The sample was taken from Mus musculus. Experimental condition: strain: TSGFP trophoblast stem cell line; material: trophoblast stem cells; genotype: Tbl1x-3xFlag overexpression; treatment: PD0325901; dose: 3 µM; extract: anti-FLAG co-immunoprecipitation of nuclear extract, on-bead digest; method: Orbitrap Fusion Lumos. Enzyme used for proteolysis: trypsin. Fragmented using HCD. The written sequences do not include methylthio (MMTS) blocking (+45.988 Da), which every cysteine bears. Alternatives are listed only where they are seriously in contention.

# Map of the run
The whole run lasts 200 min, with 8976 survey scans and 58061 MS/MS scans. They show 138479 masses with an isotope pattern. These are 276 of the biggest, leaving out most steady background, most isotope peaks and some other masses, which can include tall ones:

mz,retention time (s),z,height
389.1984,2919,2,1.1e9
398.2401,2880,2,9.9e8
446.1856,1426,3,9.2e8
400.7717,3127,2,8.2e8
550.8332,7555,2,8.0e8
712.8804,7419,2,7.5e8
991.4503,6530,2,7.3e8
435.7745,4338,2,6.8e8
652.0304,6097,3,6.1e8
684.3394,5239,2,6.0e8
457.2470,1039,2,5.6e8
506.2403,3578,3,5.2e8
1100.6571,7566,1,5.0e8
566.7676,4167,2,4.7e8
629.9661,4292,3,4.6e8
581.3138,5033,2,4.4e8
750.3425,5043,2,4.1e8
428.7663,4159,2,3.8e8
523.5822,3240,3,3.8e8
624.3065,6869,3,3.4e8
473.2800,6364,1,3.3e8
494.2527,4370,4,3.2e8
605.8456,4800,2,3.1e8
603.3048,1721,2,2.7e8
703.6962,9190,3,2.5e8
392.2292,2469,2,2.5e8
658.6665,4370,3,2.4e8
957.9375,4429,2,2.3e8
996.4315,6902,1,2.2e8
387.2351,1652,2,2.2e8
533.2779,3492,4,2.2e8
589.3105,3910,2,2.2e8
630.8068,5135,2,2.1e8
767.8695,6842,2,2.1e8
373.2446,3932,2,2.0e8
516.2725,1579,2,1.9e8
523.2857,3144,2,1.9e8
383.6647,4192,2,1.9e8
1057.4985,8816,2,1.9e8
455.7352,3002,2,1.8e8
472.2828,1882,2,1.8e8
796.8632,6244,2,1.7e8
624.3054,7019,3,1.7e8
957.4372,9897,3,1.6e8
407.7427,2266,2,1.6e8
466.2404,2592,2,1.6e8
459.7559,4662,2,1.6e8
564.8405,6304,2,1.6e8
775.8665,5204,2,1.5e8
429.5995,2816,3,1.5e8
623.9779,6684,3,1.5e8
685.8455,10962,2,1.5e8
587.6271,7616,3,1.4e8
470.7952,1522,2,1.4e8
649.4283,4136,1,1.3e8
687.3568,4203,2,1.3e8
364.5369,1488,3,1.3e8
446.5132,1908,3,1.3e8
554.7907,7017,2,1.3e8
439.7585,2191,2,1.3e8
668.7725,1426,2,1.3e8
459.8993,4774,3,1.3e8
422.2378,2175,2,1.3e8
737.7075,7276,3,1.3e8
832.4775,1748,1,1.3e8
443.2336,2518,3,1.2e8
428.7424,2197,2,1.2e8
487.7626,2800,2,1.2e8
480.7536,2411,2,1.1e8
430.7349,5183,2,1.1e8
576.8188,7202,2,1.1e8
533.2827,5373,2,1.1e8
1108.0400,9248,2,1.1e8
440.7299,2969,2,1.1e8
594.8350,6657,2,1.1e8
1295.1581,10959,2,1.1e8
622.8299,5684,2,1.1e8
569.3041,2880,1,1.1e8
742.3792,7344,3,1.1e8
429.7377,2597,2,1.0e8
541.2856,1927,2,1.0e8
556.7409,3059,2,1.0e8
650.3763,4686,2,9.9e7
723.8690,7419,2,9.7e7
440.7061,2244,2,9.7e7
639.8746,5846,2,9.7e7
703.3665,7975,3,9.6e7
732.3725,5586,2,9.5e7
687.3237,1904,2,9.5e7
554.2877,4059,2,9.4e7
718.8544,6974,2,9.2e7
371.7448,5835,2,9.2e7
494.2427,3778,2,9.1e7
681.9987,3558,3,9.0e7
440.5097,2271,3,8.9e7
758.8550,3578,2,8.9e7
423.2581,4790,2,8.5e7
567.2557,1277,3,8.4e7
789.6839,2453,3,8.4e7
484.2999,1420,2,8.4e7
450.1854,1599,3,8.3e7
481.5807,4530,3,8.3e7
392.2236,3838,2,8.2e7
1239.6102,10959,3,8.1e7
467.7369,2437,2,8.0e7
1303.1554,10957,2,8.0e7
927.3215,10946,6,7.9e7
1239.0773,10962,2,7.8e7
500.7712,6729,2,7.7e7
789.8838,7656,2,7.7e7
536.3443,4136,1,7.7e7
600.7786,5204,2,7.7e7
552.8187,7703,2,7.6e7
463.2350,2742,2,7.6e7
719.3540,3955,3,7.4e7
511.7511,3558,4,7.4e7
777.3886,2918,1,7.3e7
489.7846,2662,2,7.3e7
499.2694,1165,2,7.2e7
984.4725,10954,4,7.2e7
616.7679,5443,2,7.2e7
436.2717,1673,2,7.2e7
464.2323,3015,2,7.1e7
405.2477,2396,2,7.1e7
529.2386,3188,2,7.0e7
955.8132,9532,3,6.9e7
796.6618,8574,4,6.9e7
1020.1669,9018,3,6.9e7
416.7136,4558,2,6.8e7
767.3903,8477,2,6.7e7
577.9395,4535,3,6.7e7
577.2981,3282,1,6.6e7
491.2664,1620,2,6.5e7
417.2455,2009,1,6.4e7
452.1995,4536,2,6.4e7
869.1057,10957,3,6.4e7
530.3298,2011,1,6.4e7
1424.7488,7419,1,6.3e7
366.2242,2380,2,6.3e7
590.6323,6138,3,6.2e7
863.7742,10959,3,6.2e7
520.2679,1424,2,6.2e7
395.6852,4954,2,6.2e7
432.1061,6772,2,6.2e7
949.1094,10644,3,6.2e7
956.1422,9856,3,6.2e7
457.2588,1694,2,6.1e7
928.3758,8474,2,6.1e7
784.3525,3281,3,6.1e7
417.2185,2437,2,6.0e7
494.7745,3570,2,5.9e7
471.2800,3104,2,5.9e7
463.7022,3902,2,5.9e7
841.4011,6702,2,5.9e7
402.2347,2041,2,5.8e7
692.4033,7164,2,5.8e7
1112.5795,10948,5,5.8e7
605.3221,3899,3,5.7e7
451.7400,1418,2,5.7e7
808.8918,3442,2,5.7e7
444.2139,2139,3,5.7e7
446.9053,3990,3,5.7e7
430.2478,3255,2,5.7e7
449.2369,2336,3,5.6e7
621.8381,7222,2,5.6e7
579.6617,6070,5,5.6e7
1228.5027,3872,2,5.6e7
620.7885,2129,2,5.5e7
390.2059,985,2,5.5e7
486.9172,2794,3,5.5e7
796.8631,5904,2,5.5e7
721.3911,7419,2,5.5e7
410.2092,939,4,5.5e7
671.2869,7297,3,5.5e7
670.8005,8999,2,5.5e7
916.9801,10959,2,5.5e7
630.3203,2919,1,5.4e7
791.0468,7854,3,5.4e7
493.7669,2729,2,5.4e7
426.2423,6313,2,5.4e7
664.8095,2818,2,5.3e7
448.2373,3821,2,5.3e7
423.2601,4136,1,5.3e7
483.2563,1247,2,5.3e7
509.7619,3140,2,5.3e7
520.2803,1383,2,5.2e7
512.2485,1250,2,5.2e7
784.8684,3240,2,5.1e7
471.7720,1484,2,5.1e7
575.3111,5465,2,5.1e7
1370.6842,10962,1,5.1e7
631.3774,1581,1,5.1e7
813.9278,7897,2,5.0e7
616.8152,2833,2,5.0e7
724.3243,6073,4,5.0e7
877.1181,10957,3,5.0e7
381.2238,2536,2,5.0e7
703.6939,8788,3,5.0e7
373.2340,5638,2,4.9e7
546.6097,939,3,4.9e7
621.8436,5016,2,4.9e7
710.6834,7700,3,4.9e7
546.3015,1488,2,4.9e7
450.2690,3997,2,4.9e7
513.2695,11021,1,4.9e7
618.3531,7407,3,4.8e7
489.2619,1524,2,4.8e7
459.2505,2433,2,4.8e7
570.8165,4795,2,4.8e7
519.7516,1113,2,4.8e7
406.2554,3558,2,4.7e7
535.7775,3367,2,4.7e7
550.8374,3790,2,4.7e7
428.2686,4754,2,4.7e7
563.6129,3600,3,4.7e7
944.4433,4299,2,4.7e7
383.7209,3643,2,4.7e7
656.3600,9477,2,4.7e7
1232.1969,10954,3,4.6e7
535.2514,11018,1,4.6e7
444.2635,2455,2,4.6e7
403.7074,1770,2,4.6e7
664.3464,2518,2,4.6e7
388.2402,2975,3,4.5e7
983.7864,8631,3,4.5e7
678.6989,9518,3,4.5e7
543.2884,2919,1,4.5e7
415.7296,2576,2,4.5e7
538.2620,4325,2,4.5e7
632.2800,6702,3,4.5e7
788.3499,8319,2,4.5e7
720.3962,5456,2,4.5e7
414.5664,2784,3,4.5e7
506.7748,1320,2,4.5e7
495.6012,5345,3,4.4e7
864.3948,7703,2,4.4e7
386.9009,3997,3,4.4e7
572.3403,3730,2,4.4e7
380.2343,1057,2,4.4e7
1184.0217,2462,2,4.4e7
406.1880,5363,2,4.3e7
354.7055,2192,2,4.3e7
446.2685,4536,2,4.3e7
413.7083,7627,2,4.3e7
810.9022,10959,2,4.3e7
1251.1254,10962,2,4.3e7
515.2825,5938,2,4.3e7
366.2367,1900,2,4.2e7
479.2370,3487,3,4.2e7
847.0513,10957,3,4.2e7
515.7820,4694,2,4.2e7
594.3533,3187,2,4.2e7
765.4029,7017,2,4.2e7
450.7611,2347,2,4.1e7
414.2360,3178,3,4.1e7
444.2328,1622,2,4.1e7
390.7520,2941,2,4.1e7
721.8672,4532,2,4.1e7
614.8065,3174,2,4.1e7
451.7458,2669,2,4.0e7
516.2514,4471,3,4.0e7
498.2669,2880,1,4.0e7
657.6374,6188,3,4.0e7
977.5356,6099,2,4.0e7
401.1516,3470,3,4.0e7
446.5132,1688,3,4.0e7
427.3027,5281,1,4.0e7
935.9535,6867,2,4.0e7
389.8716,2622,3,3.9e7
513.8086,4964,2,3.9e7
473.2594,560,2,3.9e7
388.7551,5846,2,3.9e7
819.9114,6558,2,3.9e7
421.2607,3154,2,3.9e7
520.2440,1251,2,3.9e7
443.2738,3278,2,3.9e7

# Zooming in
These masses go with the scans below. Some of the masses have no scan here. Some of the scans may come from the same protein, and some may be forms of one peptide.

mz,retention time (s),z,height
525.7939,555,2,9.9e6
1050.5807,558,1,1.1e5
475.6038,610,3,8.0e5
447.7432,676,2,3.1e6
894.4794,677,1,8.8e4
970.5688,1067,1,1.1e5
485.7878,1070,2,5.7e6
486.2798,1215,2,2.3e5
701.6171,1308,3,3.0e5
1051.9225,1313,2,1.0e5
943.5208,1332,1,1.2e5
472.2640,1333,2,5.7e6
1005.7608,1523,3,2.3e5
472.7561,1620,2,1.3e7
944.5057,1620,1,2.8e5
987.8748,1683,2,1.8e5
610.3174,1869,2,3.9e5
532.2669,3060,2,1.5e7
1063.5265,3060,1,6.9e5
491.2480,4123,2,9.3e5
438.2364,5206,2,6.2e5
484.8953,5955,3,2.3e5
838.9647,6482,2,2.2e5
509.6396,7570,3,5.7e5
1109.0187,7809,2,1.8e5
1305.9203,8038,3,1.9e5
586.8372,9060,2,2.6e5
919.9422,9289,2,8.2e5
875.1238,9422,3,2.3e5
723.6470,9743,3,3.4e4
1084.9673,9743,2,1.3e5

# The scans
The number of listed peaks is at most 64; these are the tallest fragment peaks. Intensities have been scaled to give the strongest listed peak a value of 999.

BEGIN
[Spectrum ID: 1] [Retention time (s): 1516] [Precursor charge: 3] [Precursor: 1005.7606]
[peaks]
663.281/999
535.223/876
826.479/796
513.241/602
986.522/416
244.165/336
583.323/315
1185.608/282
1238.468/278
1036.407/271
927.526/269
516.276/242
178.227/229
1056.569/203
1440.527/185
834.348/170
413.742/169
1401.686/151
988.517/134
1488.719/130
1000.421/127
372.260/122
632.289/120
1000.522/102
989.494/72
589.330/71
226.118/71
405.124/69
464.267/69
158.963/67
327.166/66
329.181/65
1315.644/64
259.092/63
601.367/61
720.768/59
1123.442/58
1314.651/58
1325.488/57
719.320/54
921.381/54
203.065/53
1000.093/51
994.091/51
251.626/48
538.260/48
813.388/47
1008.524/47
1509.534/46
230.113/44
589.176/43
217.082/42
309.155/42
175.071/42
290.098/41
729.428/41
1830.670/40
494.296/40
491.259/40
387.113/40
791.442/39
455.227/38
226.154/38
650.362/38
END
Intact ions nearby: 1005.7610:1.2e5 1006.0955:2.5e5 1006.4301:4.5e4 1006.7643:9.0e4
Putative peptide: KAESSESDSDSDSDSSSEEETPQTQKPK
Confidence in the match: firm
Other candidates: nothing close
Peak annotations:
  244.17 y2
  372.26 y3
  601.37 y5
  729.43 y6
  826.48 y7
  413.74 y7^2+
  927.53 y8
  464.27 y8^2+
  1056.57 y9
  1185.61 y10
  1314.65 y11
  1401.69 y12
  1488.72 y13
  329.18 b3
  632.29 b6
  719.32 b7
  834.35 b8
  921.38 b9
  1036.41 b10
  1123.44 b11
  1238.47 b12
  1325.49 b13
  1440.53 b14
  720.77 b14^2+
  1830.67 b18
  226.15 y2-H2O
  1509.53 b15-H2O
  1000.09 parent-NH3^3+
  175.07 int. SS
  203.07 int. SD
  217.08 int. ES
  226.12 int. PQ
  230.11 int. QT
  259.09 int. EE
  290.10 int. SDS
  309.16 int. TPQ-H2O
  327.17 int. TPQ
  405.12 int. SDSD
  455.23 int. PQTQ
  583.32 int. PQTQK
  1000.42 parent-NH3^3+ iso1
  1315.64 y11 iso1

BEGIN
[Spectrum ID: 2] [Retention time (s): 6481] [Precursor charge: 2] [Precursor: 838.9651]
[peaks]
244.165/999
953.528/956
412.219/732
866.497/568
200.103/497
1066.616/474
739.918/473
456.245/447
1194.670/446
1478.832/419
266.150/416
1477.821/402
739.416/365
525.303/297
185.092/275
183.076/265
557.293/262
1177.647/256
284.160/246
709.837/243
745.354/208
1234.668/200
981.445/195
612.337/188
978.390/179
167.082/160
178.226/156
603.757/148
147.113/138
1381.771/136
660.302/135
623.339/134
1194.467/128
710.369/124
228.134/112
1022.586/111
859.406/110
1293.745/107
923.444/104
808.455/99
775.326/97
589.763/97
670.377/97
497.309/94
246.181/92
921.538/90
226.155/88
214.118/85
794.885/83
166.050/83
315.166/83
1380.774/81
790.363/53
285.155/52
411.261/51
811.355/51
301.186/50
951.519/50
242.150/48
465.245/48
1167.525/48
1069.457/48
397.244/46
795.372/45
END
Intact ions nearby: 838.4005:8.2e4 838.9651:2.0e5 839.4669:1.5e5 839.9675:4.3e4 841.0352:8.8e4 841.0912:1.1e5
Putative peptide: AQPSVQISPVLTPDPK
Confidence in the match: firm
Other candidates: nothing close
Peak annotations:
  147.11 y1
  244.17 y2
  456.25 y4
  557.29 y5
  670.38 y6
  866.50 y8
  953.53 y9
  1066.62 y10
  1194.67 y11
  1293.75 y12
  1380.77 y13
  1477.82 y14
  739.42 y14^2+
  200.10 b2
  226.16 y2-H2O
  1177.65 y11-NH3
  183.08 b2-NH3
  465.25 b5-H2O
  167.08 int. PS-H2O
  185.09 int. PS
  228.13 int. VQ
  242.15 int. QI
  266.15 int. PSV-H2O
  284.16 int. PSV
  315.17 int. SVQ
  397.24 int. ISPV
  411.26 int. PVLT
  412.22 int. QPSV
  525.30 int. PSVQI
  612.34 int. PSVQIS
  623.34 int. PVLTPD
  739.92 y14^2+ iso1
  1381.77 y13 iso1
  1478.83 y14 iso1

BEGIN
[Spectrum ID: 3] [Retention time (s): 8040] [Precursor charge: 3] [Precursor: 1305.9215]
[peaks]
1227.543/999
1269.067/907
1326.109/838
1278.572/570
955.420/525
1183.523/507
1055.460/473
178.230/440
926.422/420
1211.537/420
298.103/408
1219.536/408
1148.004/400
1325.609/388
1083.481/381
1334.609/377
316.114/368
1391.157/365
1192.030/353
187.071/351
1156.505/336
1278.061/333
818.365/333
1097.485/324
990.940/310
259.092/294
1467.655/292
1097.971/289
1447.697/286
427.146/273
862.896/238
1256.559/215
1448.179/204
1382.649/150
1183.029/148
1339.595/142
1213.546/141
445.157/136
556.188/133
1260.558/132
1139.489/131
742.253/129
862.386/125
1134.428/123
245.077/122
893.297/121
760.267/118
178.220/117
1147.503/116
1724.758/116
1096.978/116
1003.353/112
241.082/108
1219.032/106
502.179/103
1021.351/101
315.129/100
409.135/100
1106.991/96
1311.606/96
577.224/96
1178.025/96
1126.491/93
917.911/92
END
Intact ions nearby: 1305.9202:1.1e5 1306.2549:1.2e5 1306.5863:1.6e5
Putative peptide: RAACEQLHQQQQQQQEETTAATLLLQGEEEGEED via the M+1 peak
Confidence in the match: firm
Other candidates: nothing close
Peak annotations:
  893.30 y8
  1021.35 y9
  1134.43 y10
  577.22 b5
  818.37 b7
  955.42 b8
  1083.48 b9
  1211.54 b10
  1339.60 b11
  1467.66 b12
  862.39 b14^2+
  926.42 b15^2+
  990.94 b16^2+
  1055.46 b17^2+
  1156.51 b19^2+
  1192.03 b20^2+
  1227.54 b21^2+
  1278.06 b22^2+
  1334.61 b23^2+
  1391.16 b24^2+
  1447.70 b25^2+
  245.08 y2-H2O
  1003.35 y9-H2O
  917.91 b15-NH3^2+
  1096.98 b18-H2O^2+
  1147.50 b19-H2O^2+
  1148.00 b19-NH3^2+
  1183.03 b20-H2O^2+
  1183.52 b20-NH3^2+
  1219.03 b21-NH3^2+
  1269.07 b22-H2O^2+
  1325.61 b23-H2O^2+
  1326.11 b23-NH3^2+
  1382.65 b24-NH3^2+
  1311.61 a11
  187.07 int. GE
  241.08 int. EE-H2O
  259.09 int. EE
  298.10 int. GEE-H2O
  315.13 int. QGE
  316.11 int. GEE
  445.16 int. GEEE
  1097.49 b18-H2O^2+ iso1
  1219.54 b21-NH3^2+ iso1
  1278.57 b22^2+ iso1

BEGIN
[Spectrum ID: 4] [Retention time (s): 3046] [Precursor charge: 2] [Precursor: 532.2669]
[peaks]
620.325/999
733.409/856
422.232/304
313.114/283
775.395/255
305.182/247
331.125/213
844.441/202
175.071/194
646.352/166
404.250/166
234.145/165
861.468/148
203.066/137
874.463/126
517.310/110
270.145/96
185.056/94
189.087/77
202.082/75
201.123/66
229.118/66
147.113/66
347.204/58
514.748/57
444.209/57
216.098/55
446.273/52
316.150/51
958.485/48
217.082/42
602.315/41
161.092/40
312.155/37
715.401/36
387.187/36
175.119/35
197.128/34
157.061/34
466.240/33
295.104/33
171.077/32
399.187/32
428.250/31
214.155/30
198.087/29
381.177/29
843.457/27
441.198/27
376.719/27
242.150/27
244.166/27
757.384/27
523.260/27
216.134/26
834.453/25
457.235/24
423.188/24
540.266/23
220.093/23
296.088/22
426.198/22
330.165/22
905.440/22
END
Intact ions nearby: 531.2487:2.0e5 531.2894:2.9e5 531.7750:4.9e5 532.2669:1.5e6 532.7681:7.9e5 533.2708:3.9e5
Putative peptide: DSQLSEVASK
Confidence in the match: firm
Other candidates: nothing close
Peak annotations:
  147.11 y1
  234.15 y2
  305.18 y3
  404.25 y4
  620.33 y6
  733.41 y7
  861.47 y8
  203.07 b2
  331.13 b3
  444.21 b4
  216.13 y2-H2O
  602.32 y6-H2O
  715.40 y7-H2O
  843.46 y8-H2O
  844.44 y8-NH3
  422.23 y8-H2O^2+
  466.24 y9-NH3^2+
  185.06 b2-H2O
  313.11 b3-H2O
  426.20 b4-H2O
  175.07 a2
  523.26 parent-H2O^2+
  189.09 int. SE-CO
  198.09 int. SQ-H2O
  201.12 int. LS
  214.16 int. QL-CO
  216.10 int. SQ
  217.08 int. SE
  229.12 int. EV
  242.15 int. QL
  312.16 int. LSE-H2O
  316.15 int. SEV
  330.17 int. LSE
  387.19 int. SEVA

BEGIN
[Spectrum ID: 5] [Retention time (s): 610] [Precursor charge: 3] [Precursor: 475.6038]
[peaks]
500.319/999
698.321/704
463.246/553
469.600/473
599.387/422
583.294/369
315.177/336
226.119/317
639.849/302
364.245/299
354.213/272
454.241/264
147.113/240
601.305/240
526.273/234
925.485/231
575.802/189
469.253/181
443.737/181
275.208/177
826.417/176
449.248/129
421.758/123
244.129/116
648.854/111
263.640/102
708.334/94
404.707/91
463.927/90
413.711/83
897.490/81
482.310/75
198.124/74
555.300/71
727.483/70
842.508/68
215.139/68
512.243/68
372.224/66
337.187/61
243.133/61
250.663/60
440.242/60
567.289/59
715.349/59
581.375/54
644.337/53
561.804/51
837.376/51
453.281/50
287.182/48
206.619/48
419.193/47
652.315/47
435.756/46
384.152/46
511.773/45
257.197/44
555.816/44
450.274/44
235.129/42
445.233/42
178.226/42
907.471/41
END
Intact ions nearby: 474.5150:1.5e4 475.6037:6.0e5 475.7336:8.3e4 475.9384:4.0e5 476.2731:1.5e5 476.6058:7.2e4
Putative peptide: none found

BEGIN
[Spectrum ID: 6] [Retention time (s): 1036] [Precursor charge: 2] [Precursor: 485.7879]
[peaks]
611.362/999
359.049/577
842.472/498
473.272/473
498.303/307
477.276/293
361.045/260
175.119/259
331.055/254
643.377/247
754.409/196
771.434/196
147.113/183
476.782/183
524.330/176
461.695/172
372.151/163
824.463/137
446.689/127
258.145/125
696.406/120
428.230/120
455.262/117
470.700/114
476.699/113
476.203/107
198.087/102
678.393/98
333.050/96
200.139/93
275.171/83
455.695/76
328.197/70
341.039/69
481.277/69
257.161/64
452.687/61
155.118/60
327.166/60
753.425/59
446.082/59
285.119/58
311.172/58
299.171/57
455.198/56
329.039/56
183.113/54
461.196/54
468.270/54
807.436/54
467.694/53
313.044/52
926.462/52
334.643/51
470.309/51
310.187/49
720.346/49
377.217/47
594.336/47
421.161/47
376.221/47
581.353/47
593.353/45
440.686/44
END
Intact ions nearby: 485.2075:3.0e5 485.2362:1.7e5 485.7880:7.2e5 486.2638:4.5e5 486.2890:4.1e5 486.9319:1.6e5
Putative peptide: KAQGLPTQK
Confidence in the match: firm
Other candidates: nothing close
Peak annotations:
  147.11 y1
  275.17 y2
  376.22 y3
  473.27 y4
  643.38 y6
  771.43 y7
  842.47 y8
  200.14 b2
  328.20 b3
  498.30 b5
  696.41 b7
  824.46 b8
  257.16 y2-H2O
  258.15 y2-NH3
  455.26 y4-H2O
  753.43 y7-H2O
  754.41 y7-NH3
  377.22 y7-H2O^2+
  183.11 b2-NH3
  310.19 b3-H2O
  311.17 b3-NH3
  481.28 b5-NH3
  678.39 b7-H2O
  807.44 b8-NH3
  470.31 a5
  476.78 parent-H2O^2+
  477.28 parent-NH3^2+
  299.17 int. QGL
  327.17 int. PTQ

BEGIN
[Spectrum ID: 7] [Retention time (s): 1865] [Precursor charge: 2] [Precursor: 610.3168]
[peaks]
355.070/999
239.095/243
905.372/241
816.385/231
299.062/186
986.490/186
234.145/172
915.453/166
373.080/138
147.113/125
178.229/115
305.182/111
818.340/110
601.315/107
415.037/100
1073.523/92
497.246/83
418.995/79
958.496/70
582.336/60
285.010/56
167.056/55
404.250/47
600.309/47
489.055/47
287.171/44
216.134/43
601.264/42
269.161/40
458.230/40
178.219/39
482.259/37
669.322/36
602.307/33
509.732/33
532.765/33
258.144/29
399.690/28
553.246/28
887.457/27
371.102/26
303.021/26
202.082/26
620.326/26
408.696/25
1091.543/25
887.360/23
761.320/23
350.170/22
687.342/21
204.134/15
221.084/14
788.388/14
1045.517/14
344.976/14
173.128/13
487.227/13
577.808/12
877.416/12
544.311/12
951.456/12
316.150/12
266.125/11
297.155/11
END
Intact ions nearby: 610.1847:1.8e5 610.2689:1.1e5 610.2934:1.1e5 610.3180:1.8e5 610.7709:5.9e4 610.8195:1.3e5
Against scan 4, the neutral mass is about 156.10 Da heavier. The peaks in common include scan 4's y1, y2, y3, y4 and y6. Shifted by that mass: scan 4's b3 to 487.23 (b4 here), b4 to 600.31 (b5 here).
Putative peptide: RDSQLSEVASK
Confidence in the match: firm
Other candidates: nothing close
Peak annotations:
  147.11 y1
  234.15 y2
  305.18 y3
  404.25 y4
  620.33 y6
  487.23 b4
  600.31 b5
  687.34 b6
  816.39 b7
  408.70 b7^2+
  915.45 b8
  458.23 b8^2+
  986.49 b9
  1073.52 b10
  216.13 y2-H2O
  287.17 y3-H2O
  258.14 y5-H2O^2+
  1045.52 y10-H2O
  399.69 b7-H2O^2+
  788.39 a7
  887.46 a8
  958.50 a9
  601.32 parent-H2O^2+
  316.15 int. SEV

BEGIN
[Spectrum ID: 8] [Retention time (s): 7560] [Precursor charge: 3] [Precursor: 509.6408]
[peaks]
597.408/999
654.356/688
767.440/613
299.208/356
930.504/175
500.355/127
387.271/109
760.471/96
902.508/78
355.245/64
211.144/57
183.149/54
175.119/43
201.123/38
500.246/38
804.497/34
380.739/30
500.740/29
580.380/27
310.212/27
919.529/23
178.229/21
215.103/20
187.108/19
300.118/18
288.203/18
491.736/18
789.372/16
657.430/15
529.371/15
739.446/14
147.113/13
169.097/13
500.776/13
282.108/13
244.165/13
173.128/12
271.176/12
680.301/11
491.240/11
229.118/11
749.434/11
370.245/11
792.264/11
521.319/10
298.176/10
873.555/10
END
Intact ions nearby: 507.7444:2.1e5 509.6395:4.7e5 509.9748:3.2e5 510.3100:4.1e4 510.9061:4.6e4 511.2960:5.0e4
Putative peptide: RVVPSDLYPLVLR
Confidence in the match: firm
Other candidates: nothing close
Peak annotations:
  175.12 y1
  288.20 y2
  387.27 y3
  500.36 y4
  597.41 y5
  299.21 y5^2+
  760.47 y6
  380.74 y6^2+
  873.56 y7
  355.25 b3
  654.36 b6
  767.44 b7
  930.50 b8
  271.18 y2-NH3
  370.25 y3-NH3
  580.38 y5-NH3
  521.32 b5-H2O
  749.43 b7-H2O
  739.45 a7
  902.51 a8
  183.15 int. PL-CO
  201.12 int. DL-CO
  211.14 int. PL
  229.12 int. DL
  282.11 int. PSD-H2O
  300.12 int. PSD
  310.21 int. PLV

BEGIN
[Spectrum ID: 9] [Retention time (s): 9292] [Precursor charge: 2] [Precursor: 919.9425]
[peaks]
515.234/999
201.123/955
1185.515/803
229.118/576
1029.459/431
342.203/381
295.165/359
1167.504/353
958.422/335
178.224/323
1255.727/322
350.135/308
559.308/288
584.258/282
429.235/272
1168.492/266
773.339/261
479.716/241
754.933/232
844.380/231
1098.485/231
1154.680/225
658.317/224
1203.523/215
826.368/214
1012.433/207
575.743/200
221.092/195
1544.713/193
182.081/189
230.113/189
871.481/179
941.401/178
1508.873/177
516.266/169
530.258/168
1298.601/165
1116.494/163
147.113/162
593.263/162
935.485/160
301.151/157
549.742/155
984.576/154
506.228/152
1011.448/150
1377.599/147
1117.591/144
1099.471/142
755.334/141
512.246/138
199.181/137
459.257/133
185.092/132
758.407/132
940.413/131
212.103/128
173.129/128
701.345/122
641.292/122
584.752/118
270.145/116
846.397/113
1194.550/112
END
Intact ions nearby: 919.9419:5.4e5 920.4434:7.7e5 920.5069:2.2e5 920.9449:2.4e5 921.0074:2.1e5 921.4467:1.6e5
Putative peptide: ATGATQQDANASSLLDIY
Confidence in the match: firm
Other candidates: nothing close
Peak annotations:
  182.08 y1
  295.17 y2
  230.11 b3
  301.15 b4
  530.26 b6
  658.32 b7
  773.34 b8
  844.38 b9
  958.42 b10
  1029.46 b11
  1116.49 b12
  1203.52 b13
  1544.71 b16
  212.10 b3-H2O
  512.25 b6-H2O
  641.29 b7-NH3
  755.33 b8-H2O
  826.37 b9-H2O
  940.41 b10-H2O
  941.40 b10-NH3
  1011.45 b11-H2O
  1012.43 b11-NH3
  1098.49 b12-H2O
  1099.47 b12-NH3
  1185.52 b13-H2O
  1298.60 b14-H2O
  342.20 int. LLD
  429.24 int. SLLD

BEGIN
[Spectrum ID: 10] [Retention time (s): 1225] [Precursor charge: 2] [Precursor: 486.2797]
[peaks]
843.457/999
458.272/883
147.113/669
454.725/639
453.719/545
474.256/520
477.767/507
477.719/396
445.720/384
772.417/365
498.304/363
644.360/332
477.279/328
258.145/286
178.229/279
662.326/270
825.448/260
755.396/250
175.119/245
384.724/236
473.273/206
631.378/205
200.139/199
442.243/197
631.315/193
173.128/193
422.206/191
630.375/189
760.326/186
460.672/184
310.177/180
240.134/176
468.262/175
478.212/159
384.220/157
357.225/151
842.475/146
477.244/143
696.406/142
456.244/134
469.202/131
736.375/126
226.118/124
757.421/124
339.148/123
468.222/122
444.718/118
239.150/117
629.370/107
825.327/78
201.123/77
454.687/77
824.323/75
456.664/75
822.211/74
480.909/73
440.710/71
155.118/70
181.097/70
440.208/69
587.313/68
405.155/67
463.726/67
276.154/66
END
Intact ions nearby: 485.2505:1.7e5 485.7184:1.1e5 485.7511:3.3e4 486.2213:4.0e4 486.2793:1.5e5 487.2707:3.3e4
Against scan 6, the neutral mass is about 0.98 Da heavier. The peaks in common include that scan's b2, b5, b7 and y1. Shifted by that mass: that scan's b8 to 825.45, y2 to 276.15, y4 to 474.26, y6 to 644.36, y7 to 772.42.
Putative peptide: KAQGLPTQ[Deamidated]K
Confidence in the match: firm
Other candidates: nothing close
Peak annotations:
  147.11 y1
  276.15 y2
  474.26 y4
  644.36 y6
  772.42 y7
  843.46 y8
  200.14 b2
  498.30 b5
  696.41 b7
  825.45 b8
  258.15 y2-H2O
  456.24 y4-H2O
  755.40 y7-NH3
  477.28 parent-H2O^2+
  477.77 parent-NH3^2+

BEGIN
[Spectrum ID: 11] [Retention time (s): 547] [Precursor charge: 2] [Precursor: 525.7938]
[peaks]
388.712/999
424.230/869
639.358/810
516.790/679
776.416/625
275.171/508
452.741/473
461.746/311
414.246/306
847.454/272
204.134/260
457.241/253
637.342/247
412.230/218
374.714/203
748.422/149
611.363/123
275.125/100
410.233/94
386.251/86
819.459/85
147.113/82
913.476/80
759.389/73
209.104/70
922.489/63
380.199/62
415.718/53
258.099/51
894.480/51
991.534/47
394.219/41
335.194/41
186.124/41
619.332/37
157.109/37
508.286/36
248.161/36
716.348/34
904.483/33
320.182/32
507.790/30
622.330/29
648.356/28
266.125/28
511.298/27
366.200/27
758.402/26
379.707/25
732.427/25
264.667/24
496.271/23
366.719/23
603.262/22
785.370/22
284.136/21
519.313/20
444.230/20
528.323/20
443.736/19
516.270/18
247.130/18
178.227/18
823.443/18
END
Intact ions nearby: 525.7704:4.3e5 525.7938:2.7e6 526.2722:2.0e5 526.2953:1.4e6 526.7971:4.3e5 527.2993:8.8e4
Putative peptide: RASVPQHAGK
Confidence in the match: firm
Other candidates: nothing close
Peak annotations:
  147.11 y1
  204.13 y2
  275.17 y3
  412.23 y4
  637.34 y6
  823.44 y8
  894.48 y9
  414.25 b4
  511.30 b5
  639.36 b6
  320.18 b6^2+
  776.42 b7
  388.71 b7^2+
  847.45 b8
  424.23 b8^2+
  904.48 b9
  452.74 b9^2+
  186.12 y2-H2O
  394.22 y4-H2O
  622.33 b6-NH3
  758.40 b7-H2O
  759.39 b7-NH3
  379.71 b7-H2O^2+
  380.20 b7-NH3^2+
  415.72 b8-NH3^2+
  443.74 b9-H2O^2+
  444.23 b9-NH3^2+
  386.25 a4
  611.36 a6
  748.42 a7
  819.46 a8
  516.79 parent-H2O^2+
  209.10 int. HA
  266.13 int. QH
Probably co-isolated: HHQEALSTK/2 at m/z 525.77, with y2 248.16, b2 275.13, y3 335.19, y5 519.31, b5 603.26, y6 648.36, b6 716.35, y8 913.48

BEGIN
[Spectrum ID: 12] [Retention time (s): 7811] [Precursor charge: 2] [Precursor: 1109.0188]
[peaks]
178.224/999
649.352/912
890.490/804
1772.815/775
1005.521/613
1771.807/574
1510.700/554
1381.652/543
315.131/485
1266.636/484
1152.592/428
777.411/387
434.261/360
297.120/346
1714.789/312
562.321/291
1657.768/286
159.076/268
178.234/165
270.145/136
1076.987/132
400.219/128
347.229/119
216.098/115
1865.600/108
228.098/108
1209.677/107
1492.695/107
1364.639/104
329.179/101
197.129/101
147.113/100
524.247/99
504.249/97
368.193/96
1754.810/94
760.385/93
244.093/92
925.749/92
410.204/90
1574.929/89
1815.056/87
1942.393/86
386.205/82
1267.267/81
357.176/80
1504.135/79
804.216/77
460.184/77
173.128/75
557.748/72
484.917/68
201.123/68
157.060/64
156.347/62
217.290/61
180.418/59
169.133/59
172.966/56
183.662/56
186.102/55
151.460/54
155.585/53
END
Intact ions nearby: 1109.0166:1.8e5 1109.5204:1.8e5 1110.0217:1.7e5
Putative peptide: ASSSLGGFEDNFDLQSQSTVK
Confidence in the match: firm
Other candidates: nothing close
Peak annotations:
  147.11 y1
  347.23 y3
  434.26 y4
  562.32 y5
  649.35 y6
  777.41 y7
  890.49 y8
  1005.52 y9
  1152.59 y10
  1266.64 y11
  1381.65 y12
  1510.70 y13
  1657.77 y14
  1714.79 y15
  1771.81 y16
  159.08 b2
  760.39 y7-NH3
  1364.64 y12-NH3
  1492.70 y13-H2O
  228.10 b3-H2O
  315.13 b4-H2O
  173.13 int. SL-CO
  201.12 int. SL
  216.10 int. QS
  329.18 int. LQS
  357.18 int. DLQ
  504.25 int. FDLQ
  1772.82 y16 iso1

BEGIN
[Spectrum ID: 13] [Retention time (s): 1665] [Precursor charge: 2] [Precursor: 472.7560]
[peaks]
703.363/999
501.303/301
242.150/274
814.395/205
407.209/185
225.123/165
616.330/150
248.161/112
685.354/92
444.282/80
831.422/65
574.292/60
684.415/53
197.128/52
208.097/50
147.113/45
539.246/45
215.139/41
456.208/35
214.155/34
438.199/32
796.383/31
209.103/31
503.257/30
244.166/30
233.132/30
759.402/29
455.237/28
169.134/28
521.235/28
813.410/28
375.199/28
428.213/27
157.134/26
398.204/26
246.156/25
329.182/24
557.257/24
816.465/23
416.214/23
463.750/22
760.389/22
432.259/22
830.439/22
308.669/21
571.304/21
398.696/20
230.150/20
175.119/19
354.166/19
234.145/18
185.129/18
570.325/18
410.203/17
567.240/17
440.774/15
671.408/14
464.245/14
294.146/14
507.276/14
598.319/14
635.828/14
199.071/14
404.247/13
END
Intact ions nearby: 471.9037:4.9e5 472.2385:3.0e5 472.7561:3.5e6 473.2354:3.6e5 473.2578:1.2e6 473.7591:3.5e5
Putative peptide: LQSN[Deamidated]GPVTK
Confidence in the match: firm
Other candidates: nothing close
Peak annotations:
  147.11 y1
  248.16 y2
  444.28 y4
  501.30 y5
  616.33 y6
  308.67 y6^2+
  703.36 y7
  831.42 y8
  416.21 y8^2+
  242.15 b2
  329.18 b3
  230.15 y2-H2O
  598.32 y6-H2O
  685.35 y7-H2O
  813.41 y8-H2O
  814.40 y8-NH3
  407.21 y8-H2O^2+
  225.12 b2-NH3
  214.16 a2
  463.75 parent-H2O^2+
  464.25 parent-NH3^2+
  169.13 int. PV-CO
  197.13 int. PV

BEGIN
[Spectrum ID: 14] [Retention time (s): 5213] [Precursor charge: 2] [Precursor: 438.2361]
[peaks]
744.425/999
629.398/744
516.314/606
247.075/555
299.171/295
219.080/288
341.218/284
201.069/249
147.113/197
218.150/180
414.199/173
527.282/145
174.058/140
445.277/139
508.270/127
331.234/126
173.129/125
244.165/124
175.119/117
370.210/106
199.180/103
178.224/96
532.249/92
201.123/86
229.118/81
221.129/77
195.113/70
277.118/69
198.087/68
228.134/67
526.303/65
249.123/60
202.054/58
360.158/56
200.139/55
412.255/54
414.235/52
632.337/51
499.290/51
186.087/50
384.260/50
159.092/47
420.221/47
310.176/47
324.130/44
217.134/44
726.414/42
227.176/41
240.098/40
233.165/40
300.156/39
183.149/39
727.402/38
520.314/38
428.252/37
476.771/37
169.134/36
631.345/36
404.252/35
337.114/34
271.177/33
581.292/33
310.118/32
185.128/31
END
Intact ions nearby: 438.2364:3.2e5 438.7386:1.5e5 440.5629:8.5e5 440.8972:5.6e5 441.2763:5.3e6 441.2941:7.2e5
Putative peptide: MDIANLAK
Confidence in the match: firm
Other candidates: nothing close
Peak annotations:
  147.11 y1
  218.15 y2
  331.23 y3
  445.28 y4
  516.31 y5
  629.40 y6
  744.43 y7
  247.08 b2
  360.16 b3
  200.14 y2-H2O
  201.12 y2-NH3
  428.25 y4-NH3
  499.29 y5-NH3
  726.41 y7-H2O
  727.40 y7-NH3
  219.08 a2
  185.13 int. IA
  186.09 int. AN
  228.13 int. NL
  229.12 int. DI
  299.17 int. IAN
  300.16 int. DIA
  370.21 int. ANLA
  412.26 int. IANL
  414.20 int. DIAN

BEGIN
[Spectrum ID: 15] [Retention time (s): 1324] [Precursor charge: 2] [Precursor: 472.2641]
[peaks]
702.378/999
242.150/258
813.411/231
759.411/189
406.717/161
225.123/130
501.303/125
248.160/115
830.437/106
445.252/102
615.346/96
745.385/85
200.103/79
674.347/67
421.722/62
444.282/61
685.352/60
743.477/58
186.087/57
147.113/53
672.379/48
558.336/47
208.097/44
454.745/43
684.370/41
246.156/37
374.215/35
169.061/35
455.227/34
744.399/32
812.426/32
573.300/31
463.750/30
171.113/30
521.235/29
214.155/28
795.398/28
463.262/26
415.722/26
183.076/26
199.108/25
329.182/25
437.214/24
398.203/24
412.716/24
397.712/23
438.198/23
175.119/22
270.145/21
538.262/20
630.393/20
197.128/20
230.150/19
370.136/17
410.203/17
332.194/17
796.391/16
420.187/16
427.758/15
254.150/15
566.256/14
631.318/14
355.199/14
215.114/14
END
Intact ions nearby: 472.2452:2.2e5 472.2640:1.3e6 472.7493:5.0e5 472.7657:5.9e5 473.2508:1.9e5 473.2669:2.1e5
Compared with scan 13, this peptide measures about 0.98 Da lighter. The peaks in common include that scan's b2, b3, y1, y2, y4 and y5. Moved by the same mass, divided by the ion's charge: that scan's y6 to 615.35, y7 to 702.38, y8 to 830.44, y8^2+ to 415.72.
Putative peptide: LQSNGPVTK
Confidence in the match: firm
Other candidates: nothing close
Peak annotations:
  147.11 y1
  248.16 y2
  444.28 y4
  501.30 y5
  615.35 y6
  702.38 y7
  830.44 y8
  415.72 y8^2+
  242.15 b2
  329.18 b3
  230.15 y2-H2O
  684.37 y7-H2O
  685.35 y7-NH3
  812.43 y8-H2O
  813.41 y8-NH3
  406.72 y8-H2O^2+
  225.12 b2-NH3
  214.16 a2
  463.26 parent-H2O^2+
  463.75 parent-NH3^2+
  197.13 int. PV
  254.15 int. GPV
  355.20 int. GPVT
Probably co-isolated: GQSNLAQAR/2 at m/z 472.75, with y1 175.12, b2 186.09, y2 246.16, y3 374.22, y4 445.25, y5 558.34, y6 672.38, y7 759.41

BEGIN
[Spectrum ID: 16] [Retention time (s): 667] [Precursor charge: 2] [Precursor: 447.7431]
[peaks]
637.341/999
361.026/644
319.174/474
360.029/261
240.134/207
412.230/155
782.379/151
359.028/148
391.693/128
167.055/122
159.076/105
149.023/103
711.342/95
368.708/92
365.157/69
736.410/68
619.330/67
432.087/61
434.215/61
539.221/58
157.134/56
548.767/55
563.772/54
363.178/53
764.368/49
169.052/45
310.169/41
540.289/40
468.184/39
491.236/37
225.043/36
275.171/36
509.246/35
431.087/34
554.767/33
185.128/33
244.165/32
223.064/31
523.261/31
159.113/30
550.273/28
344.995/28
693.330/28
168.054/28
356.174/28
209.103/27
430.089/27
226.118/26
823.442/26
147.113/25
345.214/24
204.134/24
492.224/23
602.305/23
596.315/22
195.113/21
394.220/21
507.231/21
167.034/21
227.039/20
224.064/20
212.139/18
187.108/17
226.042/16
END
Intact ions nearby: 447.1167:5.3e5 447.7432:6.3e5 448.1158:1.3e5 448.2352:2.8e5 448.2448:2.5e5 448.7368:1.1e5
Against scan 11, the neutral mass is about 156.10 Da lighter. The peaks in common include scan 11's y1, y2, y3, y4, y6 and y8.
Putative peptide: ASVPQHAGK
Confidence in the match: firm
Other candidates: nothing close
Peak annotations:
  147.11 y1
  204.13 y2
  275.17 y3
  412.23 y4
  540.29 y5
  637.34 y6
  319.17 y6^2+
  736.41 y7
  368.71 y7^2+
  823.44 y8
  159.08 b2
  187.11 y2-NH3
  394.22 y4-H2O
  523.26 y5-NH3
  240.13 b3-H2O
  602.31 b6-H2O
  209.10 int. HA
  226.12 int. PQ
  363.18 int. PQH
  434.22 int. PQHA
  491.24 int. PQHAG

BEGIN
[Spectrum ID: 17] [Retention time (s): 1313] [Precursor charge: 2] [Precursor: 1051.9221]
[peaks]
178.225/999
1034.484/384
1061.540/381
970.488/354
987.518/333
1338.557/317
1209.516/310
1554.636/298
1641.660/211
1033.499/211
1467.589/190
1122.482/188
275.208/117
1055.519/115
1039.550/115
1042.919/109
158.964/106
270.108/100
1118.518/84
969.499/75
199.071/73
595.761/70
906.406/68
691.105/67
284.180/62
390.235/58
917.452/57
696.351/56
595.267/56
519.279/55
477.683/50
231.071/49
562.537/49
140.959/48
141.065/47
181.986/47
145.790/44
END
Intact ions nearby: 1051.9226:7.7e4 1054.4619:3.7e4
Putative peptide: ASESSSSEESSEEEEEDKK
Confidence in the match: firm
Other candidates: nothing close
Peak annotations:
  275.21 y2
  390.24 y3
  519.28 y4
  906.41 y7
  1122.48 y9
  1209.52 y10
  1338.56 y11
  1467.59 y12
  1554.64 y13
  1641.66 y14
  141.07 b2-H2O
  270.11 b3-H2O
  1042.92 parent-H2O^2+

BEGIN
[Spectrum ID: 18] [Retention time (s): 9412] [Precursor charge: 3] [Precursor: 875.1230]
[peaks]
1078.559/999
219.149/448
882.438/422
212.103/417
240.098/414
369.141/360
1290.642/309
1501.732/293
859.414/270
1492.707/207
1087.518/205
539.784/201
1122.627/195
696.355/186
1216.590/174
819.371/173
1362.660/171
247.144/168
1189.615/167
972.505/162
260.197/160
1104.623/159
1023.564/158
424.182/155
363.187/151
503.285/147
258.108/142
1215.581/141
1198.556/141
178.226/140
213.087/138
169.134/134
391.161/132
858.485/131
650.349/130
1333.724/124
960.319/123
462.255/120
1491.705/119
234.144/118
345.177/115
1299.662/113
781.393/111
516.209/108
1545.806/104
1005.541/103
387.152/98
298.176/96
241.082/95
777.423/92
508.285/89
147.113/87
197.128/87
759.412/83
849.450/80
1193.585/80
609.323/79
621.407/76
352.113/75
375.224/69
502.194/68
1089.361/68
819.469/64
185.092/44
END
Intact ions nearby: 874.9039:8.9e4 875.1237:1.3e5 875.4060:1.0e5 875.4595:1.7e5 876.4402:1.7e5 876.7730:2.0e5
Putative peptide: VFGPTIVAHTVPNPDPVTMFQDIK
Confidence in the match: firm
Other candidates: nothing close
Peak annotations:
  147.11 y1
  260.20 y2
  375.22 y3
  503.29 y4
  650.35 y5
  781.39 y6
  882.44 y7
  1078.56 y9
  539.78 y9^2+
  1193.59 y10
  1290.64 y11
  1501.73 y13
  247.14 b2
  1023.56 b10
  1122.63 b11
  1333.72 b13
  1545.81 b15
  1104.62 b11-H2O
  219.15 a2
  169.13 int. VP-CO
  185.09 int. PD-CO
  197.13 int. VP
  212.10 int. PN
  213.09 int. PD
  298.18 int. TVP
  391.16 int. FQD
  424.18 int. PNPD

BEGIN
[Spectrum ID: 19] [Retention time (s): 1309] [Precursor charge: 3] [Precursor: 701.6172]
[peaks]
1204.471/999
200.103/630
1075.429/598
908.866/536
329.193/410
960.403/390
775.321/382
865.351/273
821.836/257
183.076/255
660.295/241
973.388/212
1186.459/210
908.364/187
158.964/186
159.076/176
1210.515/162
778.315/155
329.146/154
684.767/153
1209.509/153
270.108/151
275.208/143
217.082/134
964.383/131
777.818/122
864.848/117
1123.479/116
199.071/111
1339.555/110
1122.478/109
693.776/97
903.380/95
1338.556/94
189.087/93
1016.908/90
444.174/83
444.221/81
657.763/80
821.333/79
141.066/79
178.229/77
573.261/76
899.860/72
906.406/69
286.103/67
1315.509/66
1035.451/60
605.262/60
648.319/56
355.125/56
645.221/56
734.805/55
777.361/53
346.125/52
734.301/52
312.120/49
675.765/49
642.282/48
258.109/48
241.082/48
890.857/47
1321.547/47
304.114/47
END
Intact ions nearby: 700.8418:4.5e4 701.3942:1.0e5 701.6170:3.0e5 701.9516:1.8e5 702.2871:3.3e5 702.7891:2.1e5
Same neutral mass as scan 17, at another charge and at about the same time. The peaks in common include scan 17's y2, y7, y9, y10 and y11.
Putative peptide: ASESSSSEESSEEEEEDKK
Confidence in the match: firm
Other candidates: nothing close
Peak annotations:
  275.21 y2
  648.32 y5
  777.36 y6
  906.41 y7
  1035.45 y8
  1122.48 y9
  1209.51 y10
  605.26 y10^2+
  1338.56 y11
  734.30 y12^2+
  777.82 y13^2+
  821.33 y14^2+
  864.85 y15^2+
  908.36 y16^2+
  159.08 b2
  899.86 y16-NH3^2+
  141.07 b2-H2O
  270.11 b3-H2O
  444.17 b5-H2O
  286.10 int. SES-H2O
  304.11 int. SES
  346.13 int. SEE
  734.81 y12^2+ iso1
  778.32 y13^2+ iso1
  1123.48 y9 iso1
  1210.52 y10 iso1
  1339.56 y11 iso1
Probably co-isolated: AQEDGQDSEDGPR/2 at m/z 702.29, with b2 200.10, b3 329.15, y3 329.19, y4 444.22, y5 573.26, y6 660.30, y7 775.32, y8 903.38, y9 960.40, y10 1075.43, y11 1204.47

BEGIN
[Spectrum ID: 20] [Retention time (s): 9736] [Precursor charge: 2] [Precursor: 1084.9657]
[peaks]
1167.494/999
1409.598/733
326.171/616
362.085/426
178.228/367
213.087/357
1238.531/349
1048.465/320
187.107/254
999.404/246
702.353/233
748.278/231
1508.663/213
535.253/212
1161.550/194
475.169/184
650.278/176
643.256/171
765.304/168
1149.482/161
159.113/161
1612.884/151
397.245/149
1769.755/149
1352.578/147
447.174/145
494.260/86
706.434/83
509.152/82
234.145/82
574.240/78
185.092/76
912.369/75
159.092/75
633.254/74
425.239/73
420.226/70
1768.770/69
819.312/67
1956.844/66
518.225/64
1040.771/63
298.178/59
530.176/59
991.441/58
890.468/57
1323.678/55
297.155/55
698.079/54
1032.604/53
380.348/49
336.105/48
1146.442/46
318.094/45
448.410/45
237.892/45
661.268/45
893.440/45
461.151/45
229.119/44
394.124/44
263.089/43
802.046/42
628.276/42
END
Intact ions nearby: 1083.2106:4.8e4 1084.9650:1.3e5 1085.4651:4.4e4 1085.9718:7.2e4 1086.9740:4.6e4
Putative peptide: SVCPDLVGNAPASFDDDWSK
Confidence in the match: firm
Other candidates: nothing close
Peak annotations:
  234.15 y2
  420.23 y3
  535.25 y4
  650.28 y5
  765.30 y6
  912.37 y7
  999.40 y8
  1167.49 y10
  1238.53 y11
  1352.58 y12
  1409.60 y13
  1508.66 y14
  187.11 b2
  336.11 b3
  661.27 b6
  518.23 y4-NH3
  633.25 y5-NH3
  748.28 y6-NH3
  1149.48 y10-H2O
  318.09 b3-H2O
  530.18 b5-H2O
  643.26 b6-H2O
  159.11 a2
  185.09 int. PD-CO
  213.09 int. PD
  229.12 int. DL
  326.17 int. PDL
  362.09 int. CPD
  425.24 int. PDLV
  461.15 int. VCPD
  475.17 int. CPDL
  159.09 immonium W

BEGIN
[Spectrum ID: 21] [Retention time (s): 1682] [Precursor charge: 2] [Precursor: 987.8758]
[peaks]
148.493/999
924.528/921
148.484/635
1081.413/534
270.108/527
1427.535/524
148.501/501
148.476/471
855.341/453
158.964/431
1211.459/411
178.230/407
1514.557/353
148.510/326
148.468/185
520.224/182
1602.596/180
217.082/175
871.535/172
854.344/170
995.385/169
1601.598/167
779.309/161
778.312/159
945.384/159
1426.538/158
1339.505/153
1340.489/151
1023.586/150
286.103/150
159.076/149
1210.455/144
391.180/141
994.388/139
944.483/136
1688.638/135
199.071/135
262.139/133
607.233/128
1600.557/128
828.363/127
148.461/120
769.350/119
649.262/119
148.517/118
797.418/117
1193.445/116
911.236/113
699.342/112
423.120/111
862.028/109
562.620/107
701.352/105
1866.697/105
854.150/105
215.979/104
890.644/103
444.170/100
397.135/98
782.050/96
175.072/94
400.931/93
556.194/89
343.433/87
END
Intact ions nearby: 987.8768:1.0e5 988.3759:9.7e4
Relative to scan 17, this peptide measures about 128.09 Da lighter. Moved by the same mass: scan 17's y3 to 262.14 (y2 here), y4 to 391.18 (y3 here), y7 to 778.31 (y6 here), y9 to 994.39 (y8 here), y10 to 1081.41 (y9 here).
Putative peptide: ASESSSSEESSEEEEEDK
Confidence in the match: firm
Other candidates: nothing close
Peak annotations:
  262.14 y2
  391.18 y3
  520.22 y4
  649.26 y5
  778.31 y6
  994.39 y8
  1081.41 y9
  1210.46 y10
  1339.51 y11
  1426.54 y12
  159.08 b2
  1193.45 y10-NH3
  270.11 b3-H2O
  444.17 b5-H2O
  779.31 y6 iso1
  995.39 y8 iso1

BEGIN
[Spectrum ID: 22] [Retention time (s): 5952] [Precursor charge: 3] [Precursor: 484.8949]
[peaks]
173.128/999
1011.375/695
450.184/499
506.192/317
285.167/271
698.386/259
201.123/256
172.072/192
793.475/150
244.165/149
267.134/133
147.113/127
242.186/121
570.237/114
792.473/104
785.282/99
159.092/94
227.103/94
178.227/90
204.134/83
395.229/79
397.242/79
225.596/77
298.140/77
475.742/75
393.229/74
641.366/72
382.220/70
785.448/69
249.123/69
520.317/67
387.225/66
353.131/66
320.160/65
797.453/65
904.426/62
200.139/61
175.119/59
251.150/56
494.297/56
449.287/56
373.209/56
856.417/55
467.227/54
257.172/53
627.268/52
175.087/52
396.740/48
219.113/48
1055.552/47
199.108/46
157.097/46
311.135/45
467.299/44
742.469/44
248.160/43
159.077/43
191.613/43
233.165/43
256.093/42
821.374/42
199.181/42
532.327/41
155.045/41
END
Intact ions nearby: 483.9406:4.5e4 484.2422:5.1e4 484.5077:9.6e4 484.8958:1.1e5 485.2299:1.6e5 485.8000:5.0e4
Putative peptide: TVIKPESCVPCGK
Confidence in the match: firm
Other candidates: nothing close
Peak annotations:
  147.11 y1
  204.13 y2
  353.13 y3
  450.18 y4
  225.60 y4^2+
  785.28 y7
  1011.38 y9
  506.19 y9^2+
  570.24 y10^2+
  201.12 b2
  904.43 b8
  173.13 a2
  199.11 int. PE-CO
  227.10 int. PE
  242.19 int. IK

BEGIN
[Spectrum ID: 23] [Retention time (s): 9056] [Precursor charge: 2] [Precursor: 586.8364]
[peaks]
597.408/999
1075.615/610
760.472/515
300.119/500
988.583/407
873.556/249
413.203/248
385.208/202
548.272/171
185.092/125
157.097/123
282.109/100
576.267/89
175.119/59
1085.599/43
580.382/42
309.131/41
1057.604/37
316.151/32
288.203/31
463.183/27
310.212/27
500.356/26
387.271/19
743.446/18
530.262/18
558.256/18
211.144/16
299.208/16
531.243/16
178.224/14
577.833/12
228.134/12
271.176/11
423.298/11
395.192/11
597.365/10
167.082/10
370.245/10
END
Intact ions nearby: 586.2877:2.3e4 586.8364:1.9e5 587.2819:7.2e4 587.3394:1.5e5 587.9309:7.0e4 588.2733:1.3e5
Relative to scan 8, this peptide measures about 354.24 Da lighter. Shared peaks include scan 8's y1, y2, y3, y4, y5, y5^2+, y6 and y7. Moved by the same mass: that scan's b6 to 300.12 (b3 here), b7 to 413.20 (b4 here), b8 to 576.27 (b5 here).
Putative peptide: PSDLYPLVLR
Confidence in the match: firm
Other candidates: nothing close
Peak annotations:
  175.12 y1
  288.20 y2
  387.27 y3
  500.36 y4
  597.41 y5
  299.21 y5^2+
  760.47 y6
  873.56 y7
  988.58 y8
  1075.62 y9
  185.09 b2
  300.12 b3
  413.20 b4
  576.27 b5
  271.18 y2-NH3
  370.25 y3-NH3
  580.38 y5-NH3
  743.45 y6-NH3
  1057.60 y9-H2O
  167.08 b2-H2O
  282.11 b3-H2O
  395.19 b4-H2O
  558.26 b5-H2O
  157.10 a2
  385.21 a4
  548.27 a5
  577.83 parent-H2O^2+
  211.14 int. PL
  310.21 int. PLV
  316.15 int. SDL
  423.30 int. PLVL

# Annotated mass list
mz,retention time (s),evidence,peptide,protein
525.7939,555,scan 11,RASVPQHAGK,Nolc1
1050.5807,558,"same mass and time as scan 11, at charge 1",RASVPQHAGK,Nolc1
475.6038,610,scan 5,no label,-
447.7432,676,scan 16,ASVPQHAGK,Nolc1
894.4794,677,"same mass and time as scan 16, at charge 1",ASVPQHAGK,Nolc1
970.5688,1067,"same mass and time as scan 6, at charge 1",KAQGLPTQK,Nolc1
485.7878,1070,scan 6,KAQGLPTQK,Nolc1
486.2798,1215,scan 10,KAQGLPTQ[Deamidated]K,Nolc1
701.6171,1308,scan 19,ASESSSSEESSEEEEEDKK,Nolc1
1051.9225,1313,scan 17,ASESSSSEESSEEEEEDKK,Nolc1
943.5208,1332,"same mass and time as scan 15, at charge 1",LQSNGPVTK,Nolc1
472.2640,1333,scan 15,LQSNGPVTK,Nolc1
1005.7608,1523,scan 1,KAESSESDSDSDSDSSSEEETPQTQKPK,Nolc1
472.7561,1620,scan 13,LQSN[Deamidated]GPVTK,Nolc1
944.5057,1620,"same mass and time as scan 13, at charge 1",LQSN[Deamidated]GPVTK,Nolc1
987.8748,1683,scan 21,ASESSSSEESSEEEEEDK,Nolc1
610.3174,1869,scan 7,RDSQLSEVASK,Nolc1
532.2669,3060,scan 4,DSQLSEVASK,Nolc1
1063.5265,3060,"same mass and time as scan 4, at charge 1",DSQLSEVASK,Nolc1
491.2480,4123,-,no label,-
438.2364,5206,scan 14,MDIANLAK,Racgap1
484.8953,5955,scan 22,TVIKPESCVPCGK,Racgap1
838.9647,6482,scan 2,AQPSVQISPVLTPDPK,Synj1
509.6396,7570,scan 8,RVVPSDLYPLVLR,Nolc1
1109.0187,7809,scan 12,ASSSLGGFEDNFDLQSQSTVK,Synj1
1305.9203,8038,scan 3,RAACEQLHQQQQQQQEETTAATLLLQGEEEGEED via the M+1 peak,Pura
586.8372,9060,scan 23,PSDLYPLVLR,Nolc1
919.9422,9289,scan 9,ATGATQQDANASSLLDIY,Nolc1
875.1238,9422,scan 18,VFGPTIVAHTVPNPDPVTMFQDIK,Racgap1
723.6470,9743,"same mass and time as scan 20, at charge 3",SVCPDLVGNAPASFDDDWSK,Synj1
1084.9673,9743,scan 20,SVCPDLVGNAPASFDDDWSK,Synj1

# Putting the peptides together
- Scans 1, 4, 6, 7, 8, 9, 10, 11, 13, 15, 16, 17, 19, 21 and 23: 12 peptides of Nucleolar and coiled-body phosphoprotein 1 (Nolc1, E9Q5C9). These scans cover residues 8-20, 23-33, 37-54, 69-77, 99-107, 114-123, 128-146 and 168-195 of its 702 residues.
- Scans 2, 12 and 20: 3 peptides of Synaptojanin-1 (Synj1, Q8CHC4). These scans cover residues 1343-1358, 1460-1480 and 1504-1523 of its 1574 residues.
- Scans 14, 18 and 22: 3 peptides of Rac GTPase-activating protein 1 (Racgap1, Q9WVM1). These scans cover residues 294-306 and 492-523 of its 628 residues.